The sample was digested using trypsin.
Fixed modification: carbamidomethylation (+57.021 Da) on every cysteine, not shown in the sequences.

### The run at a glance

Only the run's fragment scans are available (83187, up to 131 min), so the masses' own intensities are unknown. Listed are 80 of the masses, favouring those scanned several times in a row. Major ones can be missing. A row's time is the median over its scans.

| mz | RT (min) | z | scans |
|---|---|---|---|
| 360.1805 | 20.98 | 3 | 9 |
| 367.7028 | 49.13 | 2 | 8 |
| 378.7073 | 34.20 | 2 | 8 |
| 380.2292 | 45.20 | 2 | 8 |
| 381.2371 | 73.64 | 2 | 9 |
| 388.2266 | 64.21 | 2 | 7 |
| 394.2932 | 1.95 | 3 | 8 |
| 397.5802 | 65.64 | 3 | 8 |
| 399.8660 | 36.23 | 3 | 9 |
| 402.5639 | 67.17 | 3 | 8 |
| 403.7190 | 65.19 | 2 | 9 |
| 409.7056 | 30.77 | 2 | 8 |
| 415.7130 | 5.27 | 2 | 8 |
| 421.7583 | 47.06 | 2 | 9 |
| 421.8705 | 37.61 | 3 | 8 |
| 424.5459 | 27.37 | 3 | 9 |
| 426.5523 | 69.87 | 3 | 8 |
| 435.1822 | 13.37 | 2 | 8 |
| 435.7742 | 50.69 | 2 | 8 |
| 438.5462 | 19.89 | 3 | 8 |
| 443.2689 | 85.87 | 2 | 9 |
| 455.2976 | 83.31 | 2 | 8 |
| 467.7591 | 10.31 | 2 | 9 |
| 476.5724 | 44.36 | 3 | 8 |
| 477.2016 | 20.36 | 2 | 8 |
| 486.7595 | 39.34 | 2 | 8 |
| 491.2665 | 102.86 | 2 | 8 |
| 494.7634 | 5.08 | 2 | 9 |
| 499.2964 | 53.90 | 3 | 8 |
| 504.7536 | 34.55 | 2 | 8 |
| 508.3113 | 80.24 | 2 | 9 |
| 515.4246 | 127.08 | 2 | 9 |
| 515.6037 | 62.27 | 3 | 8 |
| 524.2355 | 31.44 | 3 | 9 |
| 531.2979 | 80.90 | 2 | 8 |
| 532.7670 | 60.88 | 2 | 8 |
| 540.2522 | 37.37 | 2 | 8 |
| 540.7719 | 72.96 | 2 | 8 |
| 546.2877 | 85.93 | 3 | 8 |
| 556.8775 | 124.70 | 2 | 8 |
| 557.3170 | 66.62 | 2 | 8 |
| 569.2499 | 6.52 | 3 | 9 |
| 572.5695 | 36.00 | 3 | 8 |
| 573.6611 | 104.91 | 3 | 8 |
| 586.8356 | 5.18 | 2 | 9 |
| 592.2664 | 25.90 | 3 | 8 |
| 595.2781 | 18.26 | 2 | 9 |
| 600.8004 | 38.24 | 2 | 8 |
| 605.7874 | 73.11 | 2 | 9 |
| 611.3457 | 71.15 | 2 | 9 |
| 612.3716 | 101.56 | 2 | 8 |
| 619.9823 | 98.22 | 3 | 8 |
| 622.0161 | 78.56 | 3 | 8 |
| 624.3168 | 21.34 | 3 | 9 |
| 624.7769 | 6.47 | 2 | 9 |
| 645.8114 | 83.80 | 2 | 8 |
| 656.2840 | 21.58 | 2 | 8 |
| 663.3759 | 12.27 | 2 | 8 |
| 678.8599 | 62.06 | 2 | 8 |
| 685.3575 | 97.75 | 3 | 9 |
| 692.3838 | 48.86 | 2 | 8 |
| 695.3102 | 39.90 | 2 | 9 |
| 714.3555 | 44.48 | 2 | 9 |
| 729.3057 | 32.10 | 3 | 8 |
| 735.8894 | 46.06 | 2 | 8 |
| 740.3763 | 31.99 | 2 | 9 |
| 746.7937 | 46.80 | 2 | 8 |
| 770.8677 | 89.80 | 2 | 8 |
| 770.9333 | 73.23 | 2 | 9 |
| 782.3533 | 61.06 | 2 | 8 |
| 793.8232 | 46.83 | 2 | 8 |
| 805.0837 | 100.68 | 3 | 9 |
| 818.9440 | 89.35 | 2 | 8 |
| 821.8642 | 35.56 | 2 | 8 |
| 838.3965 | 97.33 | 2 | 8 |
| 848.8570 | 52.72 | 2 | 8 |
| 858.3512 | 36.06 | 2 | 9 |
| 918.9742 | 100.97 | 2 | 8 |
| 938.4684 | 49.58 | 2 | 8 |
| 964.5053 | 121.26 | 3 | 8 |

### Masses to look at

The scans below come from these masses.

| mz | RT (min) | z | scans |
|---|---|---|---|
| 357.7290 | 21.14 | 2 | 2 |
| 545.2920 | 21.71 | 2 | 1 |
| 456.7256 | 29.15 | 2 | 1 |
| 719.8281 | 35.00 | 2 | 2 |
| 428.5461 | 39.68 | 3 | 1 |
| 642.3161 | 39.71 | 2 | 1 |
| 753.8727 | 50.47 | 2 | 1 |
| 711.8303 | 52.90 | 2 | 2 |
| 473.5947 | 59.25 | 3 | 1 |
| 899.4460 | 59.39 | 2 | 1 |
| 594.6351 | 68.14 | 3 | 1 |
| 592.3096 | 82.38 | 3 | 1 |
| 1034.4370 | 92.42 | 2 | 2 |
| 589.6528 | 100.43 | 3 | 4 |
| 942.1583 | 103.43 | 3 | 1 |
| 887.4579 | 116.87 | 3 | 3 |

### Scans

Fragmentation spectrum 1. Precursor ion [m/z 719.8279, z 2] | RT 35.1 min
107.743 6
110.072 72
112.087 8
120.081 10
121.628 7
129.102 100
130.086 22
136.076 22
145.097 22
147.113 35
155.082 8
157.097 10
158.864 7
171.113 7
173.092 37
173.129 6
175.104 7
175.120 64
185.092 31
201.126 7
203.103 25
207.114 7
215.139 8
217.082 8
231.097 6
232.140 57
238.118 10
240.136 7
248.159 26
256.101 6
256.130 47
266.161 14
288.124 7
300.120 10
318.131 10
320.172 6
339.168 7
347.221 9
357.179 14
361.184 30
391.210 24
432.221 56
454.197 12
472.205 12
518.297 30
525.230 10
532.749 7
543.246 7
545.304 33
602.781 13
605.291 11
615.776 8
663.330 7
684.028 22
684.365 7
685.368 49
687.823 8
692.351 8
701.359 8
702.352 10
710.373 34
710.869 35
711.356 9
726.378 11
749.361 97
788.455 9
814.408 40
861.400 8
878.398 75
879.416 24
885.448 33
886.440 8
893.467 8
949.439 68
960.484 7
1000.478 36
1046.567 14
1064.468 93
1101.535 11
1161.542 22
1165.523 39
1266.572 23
Interpretation: ATTTDAEGM[+15.9949]IAEGR
Certainty: 0.99
Ion assignments:
749.36 y7
1064.47 y10
878.40 y8
949.44 y9
175.12 y1
232.14 y2
432.22 y4
685.37 y7-64
256.13 b3-18
814.41 y8-64
1165.52 y11
173.09 b2
885.45 y9-64
545.30 y5
185.09 int(TT-18)
361.18 y3
203.10 int(TT)
1266.57 y12
145.10 a2
357.18 b4-18
472.21 b5-18
318.13 int(TTD)
300.12 int(TTD-18)
112.09 imm R-17
217.08 int(TD)
155.08 b2-18
692.35 y6
543.25 b6-18

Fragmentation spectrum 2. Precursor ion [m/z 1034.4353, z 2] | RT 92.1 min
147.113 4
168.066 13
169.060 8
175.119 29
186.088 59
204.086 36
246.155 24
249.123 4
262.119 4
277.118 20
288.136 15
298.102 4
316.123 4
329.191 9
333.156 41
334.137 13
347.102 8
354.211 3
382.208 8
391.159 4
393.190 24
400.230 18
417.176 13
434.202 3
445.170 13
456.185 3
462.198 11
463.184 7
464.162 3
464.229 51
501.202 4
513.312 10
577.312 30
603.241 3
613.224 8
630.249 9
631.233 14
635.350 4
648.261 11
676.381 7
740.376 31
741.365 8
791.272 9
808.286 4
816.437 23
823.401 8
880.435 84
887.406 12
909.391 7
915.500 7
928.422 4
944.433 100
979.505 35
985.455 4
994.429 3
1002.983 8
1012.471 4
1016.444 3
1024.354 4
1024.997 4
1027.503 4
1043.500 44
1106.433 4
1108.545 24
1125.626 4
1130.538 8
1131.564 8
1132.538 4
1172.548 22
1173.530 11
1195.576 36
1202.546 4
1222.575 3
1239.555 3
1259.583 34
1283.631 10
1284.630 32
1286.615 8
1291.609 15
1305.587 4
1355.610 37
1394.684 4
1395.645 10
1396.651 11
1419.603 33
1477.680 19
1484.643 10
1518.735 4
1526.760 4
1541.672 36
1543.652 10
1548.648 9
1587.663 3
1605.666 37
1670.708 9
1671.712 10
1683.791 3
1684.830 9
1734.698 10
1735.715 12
Interpretation: ANFMGECTEVGMYIAMSR picked at isotope +1
Certainty: 0.75
Could also be: AN[+0.9840]FMGECTEVGMYIAMSR (prob. 0.15)
A deamidated peptide is hard to tell from a heavier isotope of the unmodified one.
Ion assignments (top candidate):
186.09 b2
464.23 y4
333.16 b3
740.38 y6
577.31 y5
175.12 y1
393.19 y3
169.06 b2-17
1027.50 y9

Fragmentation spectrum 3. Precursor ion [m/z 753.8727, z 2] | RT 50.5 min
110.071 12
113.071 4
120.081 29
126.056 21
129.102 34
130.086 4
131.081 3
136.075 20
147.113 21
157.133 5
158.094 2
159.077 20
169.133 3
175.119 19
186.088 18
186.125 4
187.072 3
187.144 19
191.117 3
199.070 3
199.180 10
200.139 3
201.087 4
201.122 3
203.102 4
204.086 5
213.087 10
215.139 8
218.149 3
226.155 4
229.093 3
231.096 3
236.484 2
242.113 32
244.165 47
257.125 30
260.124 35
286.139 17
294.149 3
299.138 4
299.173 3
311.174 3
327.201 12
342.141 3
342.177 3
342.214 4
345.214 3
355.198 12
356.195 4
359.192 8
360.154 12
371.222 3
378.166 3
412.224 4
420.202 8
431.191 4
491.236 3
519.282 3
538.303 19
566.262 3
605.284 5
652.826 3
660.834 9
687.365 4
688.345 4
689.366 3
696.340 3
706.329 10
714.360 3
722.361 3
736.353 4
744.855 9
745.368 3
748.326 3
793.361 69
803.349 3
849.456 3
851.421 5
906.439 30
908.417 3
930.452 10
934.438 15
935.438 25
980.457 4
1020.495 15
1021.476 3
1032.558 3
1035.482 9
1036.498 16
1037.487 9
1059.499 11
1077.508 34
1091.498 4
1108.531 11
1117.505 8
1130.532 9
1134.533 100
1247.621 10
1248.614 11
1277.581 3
Interpretation: SATIGGNISTNAGGMR
Certainty: 0.99
Ion assignments:
1134.53 y12
793.36 y8
260.12 b3
1077.51 y11
242.11 b3-18
906.44 y9
159.08 b2
187.14 int(TI-28)
175.12 y1
186.09 int(NA)
1020.50 y10
355.20 b4-18
1059.50 y11-18
1248.61 y13 M+1
1247.62 y13
706.33 y7
1117.51 y12-17
215.14 int(TI)
420.20 y4
605.28 y6
412.22 b5-18
131.08 a2
491.24 y5
201.12 int(IS)
342.18 int(IGGN)
229.09 int(GGN)
158.09 y1-17

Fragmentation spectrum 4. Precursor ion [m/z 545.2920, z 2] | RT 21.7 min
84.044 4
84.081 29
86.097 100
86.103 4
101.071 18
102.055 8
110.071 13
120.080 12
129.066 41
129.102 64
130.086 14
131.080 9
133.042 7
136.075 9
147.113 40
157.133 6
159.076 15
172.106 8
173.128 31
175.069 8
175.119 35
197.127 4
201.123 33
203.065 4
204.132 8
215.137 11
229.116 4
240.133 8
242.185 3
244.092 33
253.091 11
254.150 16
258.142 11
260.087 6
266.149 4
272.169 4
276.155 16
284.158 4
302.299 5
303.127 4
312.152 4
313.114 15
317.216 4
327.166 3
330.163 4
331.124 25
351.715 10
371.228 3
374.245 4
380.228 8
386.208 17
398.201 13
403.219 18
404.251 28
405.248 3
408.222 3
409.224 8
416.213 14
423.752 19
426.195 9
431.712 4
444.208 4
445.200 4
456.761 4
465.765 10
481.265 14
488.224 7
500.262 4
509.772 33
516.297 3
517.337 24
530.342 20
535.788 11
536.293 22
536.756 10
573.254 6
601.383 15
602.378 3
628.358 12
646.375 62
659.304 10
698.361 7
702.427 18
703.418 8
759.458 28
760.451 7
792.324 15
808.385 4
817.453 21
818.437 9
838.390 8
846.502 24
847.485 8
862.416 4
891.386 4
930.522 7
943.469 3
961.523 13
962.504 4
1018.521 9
Interpretation: SENLELKEK
Certainty: 0.99
Ion assignments:
86.10 imm L/I
129.10 y1-18
646.38 y5
147.11 y1
84.08 imm K-17
404.25 y3
759.46 y6
331.12 b3
517.34 y4
276.16 y2
313.11 b3-18
416.21 a4
130.09 y1-17
628.36 y5-18
258.14 y2-18
426.20 b4-18
102.06 imm E
573.25 b5
303.13 a3
84.04 imm E-18
444.21 b4
943.47 b8
371.23 y6-18(2+)

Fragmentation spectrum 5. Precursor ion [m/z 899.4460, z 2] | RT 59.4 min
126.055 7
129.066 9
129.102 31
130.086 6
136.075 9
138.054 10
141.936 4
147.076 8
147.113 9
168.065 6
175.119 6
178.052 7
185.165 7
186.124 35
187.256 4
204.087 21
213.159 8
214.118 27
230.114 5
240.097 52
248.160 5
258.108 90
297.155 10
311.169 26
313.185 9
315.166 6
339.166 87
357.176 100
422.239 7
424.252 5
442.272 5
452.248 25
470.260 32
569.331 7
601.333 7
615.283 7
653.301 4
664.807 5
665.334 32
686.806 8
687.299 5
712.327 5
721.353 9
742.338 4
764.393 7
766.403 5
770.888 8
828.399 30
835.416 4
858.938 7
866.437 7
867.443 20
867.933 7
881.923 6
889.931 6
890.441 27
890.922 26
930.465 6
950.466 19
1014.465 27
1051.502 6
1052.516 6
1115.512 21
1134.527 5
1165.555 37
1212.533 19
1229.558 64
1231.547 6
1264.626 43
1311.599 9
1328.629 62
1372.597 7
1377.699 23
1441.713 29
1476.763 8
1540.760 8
Interpretation: EQVIVNTWYGGEM[+15.9949]KK
Certainty: 0.99
Ion assignments:
357.18 b3
258.11 b2
339.17 b3-18
1229.56 y10
1328.63 y11
240.10 b2-18
1264.63 y11-64
1165.56 y10-64
186.12 int(VN-28)
470.26 b4
665.33 y6
129.10 y1-18
828.40 y7
1441.71 y12
890.44 p-18(2+)
214.12 int(VN)
1014.47 y8
890.92 p-17(2+)
452.25 b4-18
1115.51 y9
867.44 p-64(2+)
1212.53 y10-17
950.47 y8-64
297.16 int(VNT-18)
1311.60 y11-17
147.11 y1
136.08 imm Y
721.35 y12(2+)
770.89 y13(2+)
213.16 int(VI)
1540.76 y13
615.28 y10(2+)
601.33 y6-64
185.17 int(VI-28)
764.39 y7-64
422.24 y3
569.33 b5
130.09 y1-17
315.17 int(VNT)
664.81 y11(2+)
230.11 a2
766.40 b7-18

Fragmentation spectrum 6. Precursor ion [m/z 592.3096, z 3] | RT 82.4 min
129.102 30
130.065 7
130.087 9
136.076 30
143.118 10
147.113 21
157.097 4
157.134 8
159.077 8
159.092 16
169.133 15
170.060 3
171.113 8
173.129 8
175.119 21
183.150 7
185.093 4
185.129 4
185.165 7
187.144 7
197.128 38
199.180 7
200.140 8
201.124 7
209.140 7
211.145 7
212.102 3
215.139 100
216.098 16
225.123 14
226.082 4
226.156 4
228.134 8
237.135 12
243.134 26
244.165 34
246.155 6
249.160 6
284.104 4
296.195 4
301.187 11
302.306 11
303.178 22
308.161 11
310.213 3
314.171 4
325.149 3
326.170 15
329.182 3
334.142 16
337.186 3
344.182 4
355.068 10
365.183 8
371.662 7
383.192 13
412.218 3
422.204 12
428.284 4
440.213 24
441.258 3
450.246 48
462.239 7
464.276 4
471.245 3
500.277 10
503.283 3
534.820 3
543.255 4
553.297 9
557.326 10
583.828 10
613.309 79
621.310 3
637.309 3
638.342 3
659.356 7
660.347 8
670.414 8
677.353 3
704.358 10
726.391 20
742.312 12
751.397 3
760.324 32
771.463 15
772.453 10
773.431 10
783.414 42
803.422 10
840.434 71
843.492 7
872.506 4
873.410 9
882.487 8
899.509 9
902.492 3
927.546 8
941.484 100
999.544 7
Interpretation: HVYDSTGIQ[+0.9840]TLEALPK picked at isotope +2
Certainty: 0.55
Could also be: HVYDSTGIQTLEALPK picked at isotope +3 (prob. 0.35)
A deamidated peptide is hard to tell from a heavier isotope of the unmodified one.
Ion assignments (top candidate):
244.17 y2
760.32 b7
136.08 imm Y
129.10 y1-18
147.11 y1
771.46 y7
742.31 b7-18
237.14 b2
557.33 y5
873.41 b8
130.09 y1-17
670.41 y6
882.49 y8-18
371.66 b7-18(2+)
209.14 a2
226.16 y2-18
428.28 y4
543.26 b10-18(2+)

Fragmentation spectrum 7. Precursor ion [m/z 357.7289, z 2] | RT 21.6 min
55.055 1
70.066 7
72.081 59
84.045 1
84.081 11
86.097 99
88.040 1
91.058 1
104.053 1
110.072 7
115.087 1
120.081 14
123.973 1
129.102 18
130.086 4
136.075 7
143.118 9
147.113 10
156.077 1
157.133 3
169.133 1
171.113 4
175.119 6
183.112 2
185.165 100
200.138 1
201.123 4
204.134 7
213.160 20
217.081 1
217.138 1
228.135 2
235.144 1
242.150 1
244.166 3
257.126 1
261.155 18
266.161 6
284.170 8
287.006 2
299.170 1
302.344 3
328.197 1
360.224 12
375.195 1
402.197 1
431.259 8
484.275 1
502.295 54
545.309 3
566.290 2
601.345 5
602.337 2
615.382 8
Interpretation: VIAAVGGK
Certainty: 0.98
Ion assignments:
185.17 a2
86.10 imm L/I
72.08 imm V
502.30 y6
213.16 b2
129.10 y1-18
261.16 y3
360.22 y4
84.08 imm K-17
147.11 y1
143.12 int(AV-28)
615.38 y7
431.26 y5
204.13 y2
130.09 y1-17
171.11 int(AV)
228.14 int(AVG)
242.15 int(AAV)
299.17 int(AAVG)

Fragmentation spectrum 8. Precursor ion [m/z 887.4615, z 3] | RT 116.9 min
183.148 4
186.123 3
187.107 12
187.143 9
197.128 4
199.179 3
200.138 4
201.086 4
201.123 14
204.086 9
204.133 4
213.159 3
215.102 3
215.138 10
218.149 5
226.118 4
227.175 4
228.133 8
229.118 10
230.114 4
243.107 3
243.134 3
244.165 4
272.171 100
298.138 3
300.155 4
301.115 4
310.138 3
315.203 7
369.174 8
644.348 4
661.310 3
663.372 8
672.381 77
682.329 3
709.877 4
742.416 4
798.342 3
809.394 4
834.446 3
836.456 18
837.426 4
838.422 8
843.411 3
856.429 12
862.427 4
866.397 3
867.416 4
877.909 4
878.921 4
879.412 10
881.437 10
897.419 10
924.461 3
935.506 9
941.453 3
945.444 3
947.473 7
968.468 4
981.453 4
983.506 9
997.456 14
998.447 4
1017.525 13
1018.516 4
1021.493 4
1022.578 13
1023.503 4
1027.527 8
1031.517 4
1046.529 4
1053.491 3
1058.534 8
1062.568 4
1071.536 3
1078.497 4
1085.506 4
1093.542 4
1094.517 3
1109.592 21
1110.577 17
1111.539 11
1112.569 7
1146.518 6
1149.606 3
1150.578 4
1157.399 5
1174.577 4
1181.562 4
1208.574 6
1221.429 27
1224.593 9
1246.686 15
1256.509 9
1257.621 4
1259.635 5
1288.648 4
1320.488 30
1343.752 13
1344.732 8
Interpretation: unidentified

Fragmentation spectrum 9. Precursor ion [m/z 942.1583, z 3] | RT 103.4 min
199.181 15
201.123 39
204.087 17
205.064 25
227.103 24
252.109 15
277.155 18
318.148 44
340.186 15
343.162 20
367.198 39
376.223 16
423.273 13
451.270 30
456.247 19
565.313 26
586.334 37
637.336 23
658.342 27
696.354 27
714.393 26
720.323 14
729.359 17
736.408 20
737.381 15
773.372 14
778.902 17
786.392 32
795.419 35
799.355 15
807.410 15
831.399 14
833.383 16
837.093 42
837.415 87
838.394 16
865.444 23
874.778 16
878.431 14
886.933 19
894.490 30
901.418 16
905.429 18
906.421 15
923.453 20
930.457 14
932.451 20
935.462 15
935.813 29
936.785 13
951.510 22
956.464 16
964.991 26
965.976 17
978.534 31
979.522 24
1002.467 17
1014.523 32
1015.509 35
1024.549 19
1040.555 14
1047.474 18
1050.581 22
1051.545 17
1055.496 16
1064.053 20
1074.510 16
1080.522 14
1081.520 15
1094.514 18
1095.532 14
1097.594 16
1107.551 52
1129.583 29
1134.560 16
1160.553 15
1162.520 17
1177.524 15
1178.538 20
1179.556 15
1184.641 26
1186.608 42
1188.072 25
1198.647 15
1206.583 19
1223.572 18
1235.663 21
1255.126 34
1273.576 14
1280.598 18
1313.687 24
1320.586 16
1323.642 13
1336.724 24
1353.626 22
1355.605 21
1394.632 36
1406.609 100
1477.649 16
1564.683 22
Interpretation: SLIHNMVVGVSEGYTKELEVNGVGYK picked at isotope +2
Certainty: 0.99
Ion assignments:
1107.55 y10
1186.61 y22(2+)
837.09 y23(3+)
367.20 y3
201.12 b2
795.42 b7
1255.13 y23(2+)
1014.52 y19(2+)
978.53 y9
451.27 b4
894.49 b8
1129.58 y21(2+)
935.81 p-17(3+)
696.35 b6
964.99 y18(2+)
565.31 b5
979.52 b18(2+)
1336.72 y12
637.34 y6
865.44 y8
1050.58 b10
951.51 b9
1235.66 y11
736.41 y7
343.16 int(EVN)
1064.05 y20(2+)
456.25 int(LEVN)
886.93 y16(2+)
778.90 y14(2+)
874.78 y24(3+)
956.46 y18-17(2+)
878.43 y16-17(2+)
423.27 a4

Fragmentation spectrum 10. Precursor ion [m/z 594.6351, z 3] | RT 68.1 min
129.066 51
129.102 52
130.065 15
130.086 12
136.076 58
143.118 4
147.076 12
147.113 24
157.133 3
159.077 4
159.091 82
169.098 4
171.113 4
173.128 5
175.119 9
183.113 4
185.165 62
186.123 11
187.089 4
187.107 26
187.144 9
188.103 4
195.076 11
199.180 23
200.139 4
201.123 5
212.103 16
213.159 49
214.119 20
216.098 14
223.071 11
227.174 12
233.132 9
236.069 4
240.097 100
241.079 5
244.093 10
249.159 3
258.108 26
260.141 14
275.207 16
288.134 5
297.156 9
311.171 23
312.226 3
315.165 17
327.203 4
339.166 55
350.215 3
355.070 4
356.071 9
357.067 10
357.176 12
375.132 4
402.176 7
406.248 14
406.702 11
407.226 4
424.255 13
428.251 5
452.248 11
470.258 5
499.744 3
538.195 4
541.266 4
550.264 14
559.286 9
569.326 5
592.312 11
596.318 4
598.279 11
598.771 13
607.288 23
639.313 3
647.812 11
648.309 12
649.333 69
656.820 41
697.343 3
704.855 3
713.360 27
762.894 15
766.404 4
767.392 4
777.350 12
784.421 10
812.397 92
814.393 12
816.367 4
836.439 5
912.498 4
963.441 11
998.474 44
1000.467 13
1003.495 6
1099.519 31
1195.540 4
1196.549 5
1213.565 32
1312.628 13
Relative to scan 5, this peptide measures about 15.99 Da lighter. The peaks in common include that scan's b2, b3, b4, b5 and y1. Moved by the same mass: that scan's y3 to 406.25, y6 to 649.33, y7 to 812.40, y8 to 998.47, y9 to 1099.52.
Interpretation: EQVIVNTWYGGEMKK
Certainty: 0.99
Ion assignments:
240.10 b2-18
812.40 y7
159.09 imm W
649.33 y6
185.17 int(VI-28)
136.08 imm Y
339.17 b3-18
129.10 y1-18
213.16 int(VI)
998.47 y8
656.82 y11(2+)
1213.57 y10
1099.52 y9
713.36 y12(2+)
258.11 b2
147.11 y1
607.29 y10(2+)
214.12 int(VN)
315.17 int(VNT)
275.21 y2
762.89 y13(2+)
260.14 int(MK)
216.10 int(NT)
406.25 y3
550.26 y9(2+)
1312.63 y11
598.77 y10-17(2+)
648.31 y11-17(2+)
357.18 b3
130.09 y1-17
598.28 y10-18(2+)
186.12 int(VN-28)
647.81 y11-18(2+)
406.70 y7(2+)
592.31 y5
452.25 b4-18
244.09 int(GGE)
784.42 b7
297.16 int(VNT-18)
402.18 int(NTW)
1196.55 y10-17
241.08 b2-17
288.13 int(TW)
428.25 int(IVNT)
569.33 b5
470.26 b4
327.20 int(IVN)
375.13 int(GGEM)
767.39 b7-17
188.10 int(NT-28)
766.40 b7-18
704.86 y12-17(2+)
499.74 y8(2+)
312.23 int(VIV)

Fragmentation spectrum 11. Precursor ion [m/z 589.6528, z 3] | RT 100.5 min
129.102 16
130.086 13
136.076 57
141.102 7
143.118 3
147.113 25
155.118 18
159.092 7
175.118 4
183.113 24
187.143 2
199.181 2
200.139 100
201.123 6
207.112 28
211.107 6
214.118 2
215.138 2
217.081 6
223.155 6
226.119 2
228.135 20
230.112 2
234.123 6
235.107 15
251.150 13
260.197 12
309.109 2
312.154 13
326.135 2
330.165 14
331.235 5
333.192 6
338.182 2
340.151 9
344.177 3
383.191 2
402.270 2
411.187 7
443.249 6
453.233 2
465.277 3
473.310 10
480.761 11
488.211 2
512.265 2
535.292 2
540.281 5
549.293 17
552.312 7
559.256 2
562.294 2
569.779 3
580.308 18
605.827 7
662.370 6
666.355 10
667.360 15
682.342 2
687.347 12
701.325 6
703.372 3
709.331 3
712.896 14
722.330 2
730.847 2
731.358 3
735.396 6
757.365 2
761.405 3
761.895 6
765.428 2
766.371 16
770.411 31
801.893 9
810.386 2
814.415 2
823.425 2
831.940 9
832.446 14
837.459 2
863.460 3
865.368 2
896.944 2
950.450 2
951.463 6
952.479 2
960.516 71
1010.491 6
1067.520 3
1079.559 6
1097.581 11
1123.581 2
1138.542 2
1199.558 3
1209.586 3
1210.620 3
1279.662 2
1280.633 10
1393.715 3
Interpretation: NLDTLLHPQFDAAALK
Certainty: 0.99
Ion assignments:
200.14 a2
960.52 y9
770.41 y14(2+)
147.11 y1
228.14 b2
549.29 y10(2+)
129.10 y1-18
330.17 int(LDT)
712.90 y13(2+)
251.15 int(LH)
312.15 int(LDT-18)
130.09 y1-17
260.20 y2
480.76 y9(2+)
1097.58 y10
473.31 y5
605.83 y11(2+)
662.37 y12(2+)
211.11 b2-17
735.40 y7
443.25 int(LDTL)
1079.56 y10-18
223.16 int(LH-28)
217.08 int(DT)
761.90 y14-17(2+)
540.28 y10-18(2+)
331.24 y3
761.41 y14-18(2+)
863.46 y8
226.12 int(PQ)
187.14 int(TL-28)
488.21 int(PQFD)
326.14 b3-17
402.27 y4
214.12 int(AAA)
215.14 int(TL)

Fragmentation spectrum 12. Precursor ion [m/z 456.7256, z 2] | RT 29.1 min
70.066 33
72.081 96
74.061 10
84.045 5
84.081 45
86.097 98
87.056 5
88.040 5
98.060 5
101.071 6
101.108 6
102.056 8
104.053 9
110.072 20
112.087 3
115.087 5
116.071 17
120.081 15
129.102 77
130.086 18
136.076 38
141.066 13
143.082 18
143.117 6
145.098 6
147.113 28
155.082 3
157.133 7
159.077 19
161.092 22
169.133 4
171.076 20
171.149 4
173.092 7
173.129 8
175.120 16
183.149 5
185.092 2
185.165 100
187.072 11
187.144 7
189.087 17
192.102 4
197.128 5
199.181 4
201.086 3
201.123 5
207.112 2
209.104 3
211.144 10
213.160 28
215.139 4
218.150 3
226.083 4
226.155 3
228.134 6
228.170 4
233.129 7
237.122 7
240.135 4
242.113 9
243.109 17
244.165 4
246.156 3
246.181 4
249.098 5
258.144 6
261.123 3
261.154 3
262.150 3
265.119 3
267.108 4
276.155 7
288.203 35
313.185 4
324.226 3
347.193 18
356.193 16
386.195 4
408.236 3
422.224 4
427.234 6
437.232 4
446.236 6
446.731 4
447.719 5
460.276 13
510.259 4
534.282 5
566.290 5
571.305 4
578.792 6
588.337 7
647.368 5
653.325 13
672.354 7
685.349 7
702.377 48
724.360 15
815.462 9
Interpretation: STASYDIR
Certainty: 0.80
Ion assignments:
86.10 imm L/I
136.08 imm Y
288.20 y2
161.09 a2
171.08 b2-18
189.09 b2
175.12 y1
724.36 y6
653.33 y5
74.06 imm T
242.11 b3-18
566.29 y4
88.04 imm D
447.72 p-18(2+)
112.09 imm R-17

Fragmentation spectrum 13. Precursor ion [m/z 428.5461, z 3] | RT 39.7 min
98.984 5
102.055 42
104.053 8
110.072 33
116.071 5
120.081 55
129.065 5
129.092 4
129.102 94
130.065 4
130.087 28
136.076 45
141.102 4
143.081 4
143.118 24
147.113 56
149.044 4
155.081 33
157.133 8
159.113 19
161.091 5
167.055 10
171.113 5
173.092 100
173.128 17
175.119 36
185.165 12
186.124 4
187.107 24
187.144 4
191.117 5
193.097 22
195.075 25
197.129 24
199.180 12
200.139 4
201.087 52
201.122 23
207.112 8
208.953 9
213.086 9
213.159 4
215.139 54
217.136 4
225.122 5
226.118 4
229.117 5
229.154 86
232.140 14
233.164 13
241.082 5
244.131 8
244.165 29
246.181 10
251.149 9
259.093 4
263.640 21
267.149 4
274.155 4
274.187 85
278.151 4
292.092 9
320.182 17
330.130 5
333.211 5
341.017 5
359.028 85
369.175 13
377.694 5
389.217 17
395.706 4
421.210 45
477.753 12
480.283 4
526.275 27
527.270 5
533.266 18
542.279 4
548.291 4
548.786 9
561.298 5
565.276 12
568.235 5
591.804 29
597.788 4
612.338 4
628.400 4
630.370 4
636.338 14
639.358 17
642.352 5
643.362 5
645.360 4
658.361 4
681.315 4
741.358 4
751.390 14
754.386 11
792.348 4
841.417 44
Interpretation: AEEISDLHDVR
Certainty: 0.99
Ion assignments:
173.09 a2
274.19 y2
201.09 b2
421.21 y7(2+)
841.42 y7
102.06 imm E
175.12 y1
110.07 imm H
526.28 y4
263.64 y4(2+)
533.27 y9-18(2+)
389.22 y3
320.18 y5(2+)
639.36 y5
477.75 y8(2+)
754.39 y6
330.13 b3
377.69 y6(2+)
542.28 y9(2+)
597.79 y10-18(2+)

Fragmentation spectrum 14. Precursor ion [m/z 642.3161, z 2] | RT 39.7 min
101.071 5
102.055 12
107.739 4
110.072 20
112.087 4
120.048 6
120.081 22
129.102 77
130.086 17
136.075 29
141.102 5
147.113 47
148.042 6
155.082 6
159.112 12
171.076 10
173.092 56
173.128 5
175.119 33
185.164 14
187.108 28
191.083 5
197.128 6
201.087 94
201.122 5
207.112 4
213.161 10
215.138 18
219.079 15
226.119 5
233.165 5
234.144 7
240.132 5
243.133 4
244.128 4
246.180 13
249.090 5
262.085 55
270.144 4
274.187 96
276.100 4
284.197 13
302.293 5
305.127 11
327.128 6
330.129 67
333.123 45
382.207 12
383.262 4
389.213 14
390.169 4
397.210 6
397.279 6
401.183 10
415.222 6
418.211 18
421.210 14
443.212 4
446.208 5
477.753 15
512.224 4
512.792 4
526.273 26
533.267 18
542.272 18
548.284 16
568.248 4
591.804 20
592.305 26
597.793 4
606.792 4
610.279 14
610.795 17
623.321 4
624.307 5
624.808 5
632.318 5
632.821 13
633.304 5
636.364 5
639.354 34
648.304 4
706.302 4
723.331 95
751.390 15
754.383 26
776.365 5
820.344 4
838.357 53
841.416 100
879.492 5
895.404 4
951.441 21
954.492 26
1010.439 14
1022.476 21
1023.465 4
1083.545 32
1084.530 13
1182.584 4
Same neutral mass as scan 13, in a different charge state and at about the same time. Recurring here: that scan's y3, y4, y5, y6, y7, y7(2+), y8(2+) and y9(2+).
Interpretation: AEEISDLHDVR
Certainty: 0.99
Ion assignments:
841.42 y7
274.19 y2
201.09 b2
330.13 b3
173.09 a2
639.35 y5
175.12 y1
1083.55 y9
526.27 y4
954.49 y8
754.38 y6
110.07 imm H
215.14 int(EI-28)
533.27 y9-18(2+)
542.27 y9(2+)
477.75 y8(2+)
1010.44 b9
421.21 y7(2+)
389.21 y3
102.06 imm E
173.13 int(IS-28)
633.30 p-18(2+)
201.12 int(IS)
606.79 y10(2+)
597.79 y10-18(2+)
112.09 imm R-17
443.21 b4
243.13 int(EI)

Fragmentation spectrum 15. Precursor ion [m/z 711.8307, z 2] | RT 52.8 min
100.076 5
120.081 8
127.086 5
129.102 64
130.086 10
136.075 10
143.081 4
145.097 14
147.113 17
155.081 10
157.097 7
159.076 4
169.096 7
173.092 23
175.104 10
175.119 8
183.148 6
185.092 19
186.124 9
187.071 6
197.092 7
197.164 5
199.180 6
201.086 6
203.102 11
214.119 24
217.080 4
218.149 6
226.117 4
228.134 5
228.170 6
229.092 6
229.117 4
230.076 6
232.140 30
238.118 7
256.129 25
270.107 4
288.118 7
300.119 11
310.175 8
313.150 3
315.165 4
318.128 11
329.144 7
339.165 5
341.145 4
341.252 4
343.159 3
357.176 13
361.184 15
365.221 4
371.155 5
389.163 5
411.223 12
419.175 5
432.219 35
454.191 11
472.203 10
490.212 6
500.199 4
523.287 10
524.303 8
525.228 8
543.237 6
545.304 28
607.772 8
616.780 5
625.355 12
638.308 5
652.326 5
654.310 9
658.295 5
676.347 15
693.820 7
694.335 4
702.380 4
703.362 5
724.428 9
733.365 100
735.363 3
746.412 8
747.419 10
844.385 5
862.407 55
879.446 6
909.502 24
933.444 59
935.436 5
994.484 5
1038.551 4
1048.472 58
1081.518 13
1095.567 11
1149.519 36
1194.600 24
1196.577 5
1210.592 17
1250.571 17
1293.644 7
Against scan 1, the neutral mass is about 15.99 Da lighter. Recurring here: scan 1's b2, y1, y2, y3, y4 and y5. Shifted by that mass: scan 1's y6 to 676.35, y7 to 733.37, y8 to 862.41, y9 to 933.44, y10 to 1048.47.
Interpretation: ATTTDAEGMIAEGR
Certainty: 0.99
Ion assignments:
733.37 y7
933.44 y9
1048.47 y10
862.41 y8
1149.52 y11
432.22 y4
232.14 y2
545.30 y5
256.13 b3-18
173.09 b2
185.09 int(TT-18)
1250.57 y12
361.18 y3
676.35 y6
145.10 a2
357.18 b4-18
300.12 int(TTD-18)
318.13 int(TTD)
203.10 int(TT)
472.20 b5-18
155.08 b2-18
175.12 y1
288.12 int(TDA)
201.09 int(AE)
490.21 b5
187.07 int(DA)
543.24 b6-18
419.18 int(TTTD)
616.78 y12-18(2+)
270.11 int(TDA-18)
159.08 int(DA-28)
217.08 int(TD)

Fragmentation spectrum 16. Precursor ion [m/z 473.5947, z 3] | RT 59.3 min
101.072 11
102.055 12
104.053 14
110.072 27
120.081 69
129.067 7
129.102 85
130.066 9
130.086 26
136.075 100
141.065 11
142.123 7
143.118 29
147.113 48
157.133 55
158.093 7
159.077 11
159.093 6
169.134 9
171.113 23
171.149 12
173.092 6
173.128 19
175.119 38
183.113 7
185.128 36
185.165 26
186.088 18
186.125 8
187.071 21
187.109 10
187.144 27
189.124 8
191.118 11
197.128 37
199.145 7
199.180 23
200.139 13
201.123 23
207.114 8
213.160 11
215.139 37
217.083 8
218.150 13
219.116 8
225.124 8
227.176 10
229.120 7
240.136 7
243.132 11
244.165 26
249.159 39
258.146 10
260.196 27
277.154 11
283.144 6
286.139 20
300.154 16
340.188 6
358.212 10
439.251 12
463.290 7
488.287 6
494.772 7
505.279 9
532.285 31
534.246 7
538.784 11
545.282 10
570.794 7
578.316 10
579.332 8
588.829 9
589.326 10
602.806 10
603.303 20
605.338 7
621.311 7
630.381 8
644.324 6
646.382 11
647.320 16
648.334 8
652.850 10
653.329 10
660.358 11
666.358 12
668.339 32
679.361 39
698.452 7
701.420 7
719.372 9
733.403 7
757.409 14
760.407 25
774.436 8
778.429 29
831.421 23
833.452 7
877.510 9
Interpretation: ELLGEVVTDSTKK
Certainty: 0.99
Ion assignments:
129.10 y1-18
147.11 y1
679.36 y6
215.14 a2
532.29 y10(2+)
778.43 y7
130.09 y1-17
760.41 y7-18
439.25 y8(2+)
102.06 a1
243.13 b2
578.32 y5
589.33 y11(2+) M+1
877.51 y8
588.83 y11(2+)
225.12 b2-18
494.77 y9-18(2+)
463.29 y4
340.19 y6(2+)

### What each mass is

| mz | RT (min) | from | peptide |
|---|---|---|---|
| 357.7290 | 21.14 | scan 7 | VIAAVGGK |
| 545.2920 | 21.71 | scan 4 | SENLELKEK |
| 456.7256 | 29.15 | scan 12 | STASYDIR (uncertain) |
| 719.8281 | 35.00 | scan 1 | ATTTDAEGM[+15.9949]IAEGR |
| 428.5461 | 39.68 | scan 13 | AEEISDLHDVR |
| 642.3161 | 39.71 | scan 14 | AEEISDLHDVR |
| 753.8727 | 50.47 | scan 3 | SATIGGNISTNAGGMR |
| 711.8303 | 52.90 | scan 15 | ATTTDAEGMIAEGR |
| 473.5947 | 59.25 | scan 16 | ELLGEVVTDSTKK |
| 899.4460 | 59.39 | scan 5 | EQVIVNTWYGGEM[+15.9949]KK |
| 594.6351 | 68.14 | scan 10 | EQVIVNTWYGGEMKK |
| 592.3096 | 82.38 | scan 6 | HVYDSTGIQ[+0.9840]TLEALPK picked at isotope +2 (uncertain) |
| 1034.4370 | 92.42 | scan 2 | ANFMGECTEVGMYIAMSR picked at isotope +1 (uncertain) |
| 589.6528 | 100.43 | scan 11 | NLDTLLHPQFDAAALK |
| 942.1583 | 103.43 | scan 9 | SLIHNMVVGVSEGYTKELEVNGVGYK picked at isotope +2 |
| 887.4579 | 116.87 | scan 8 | not assigned |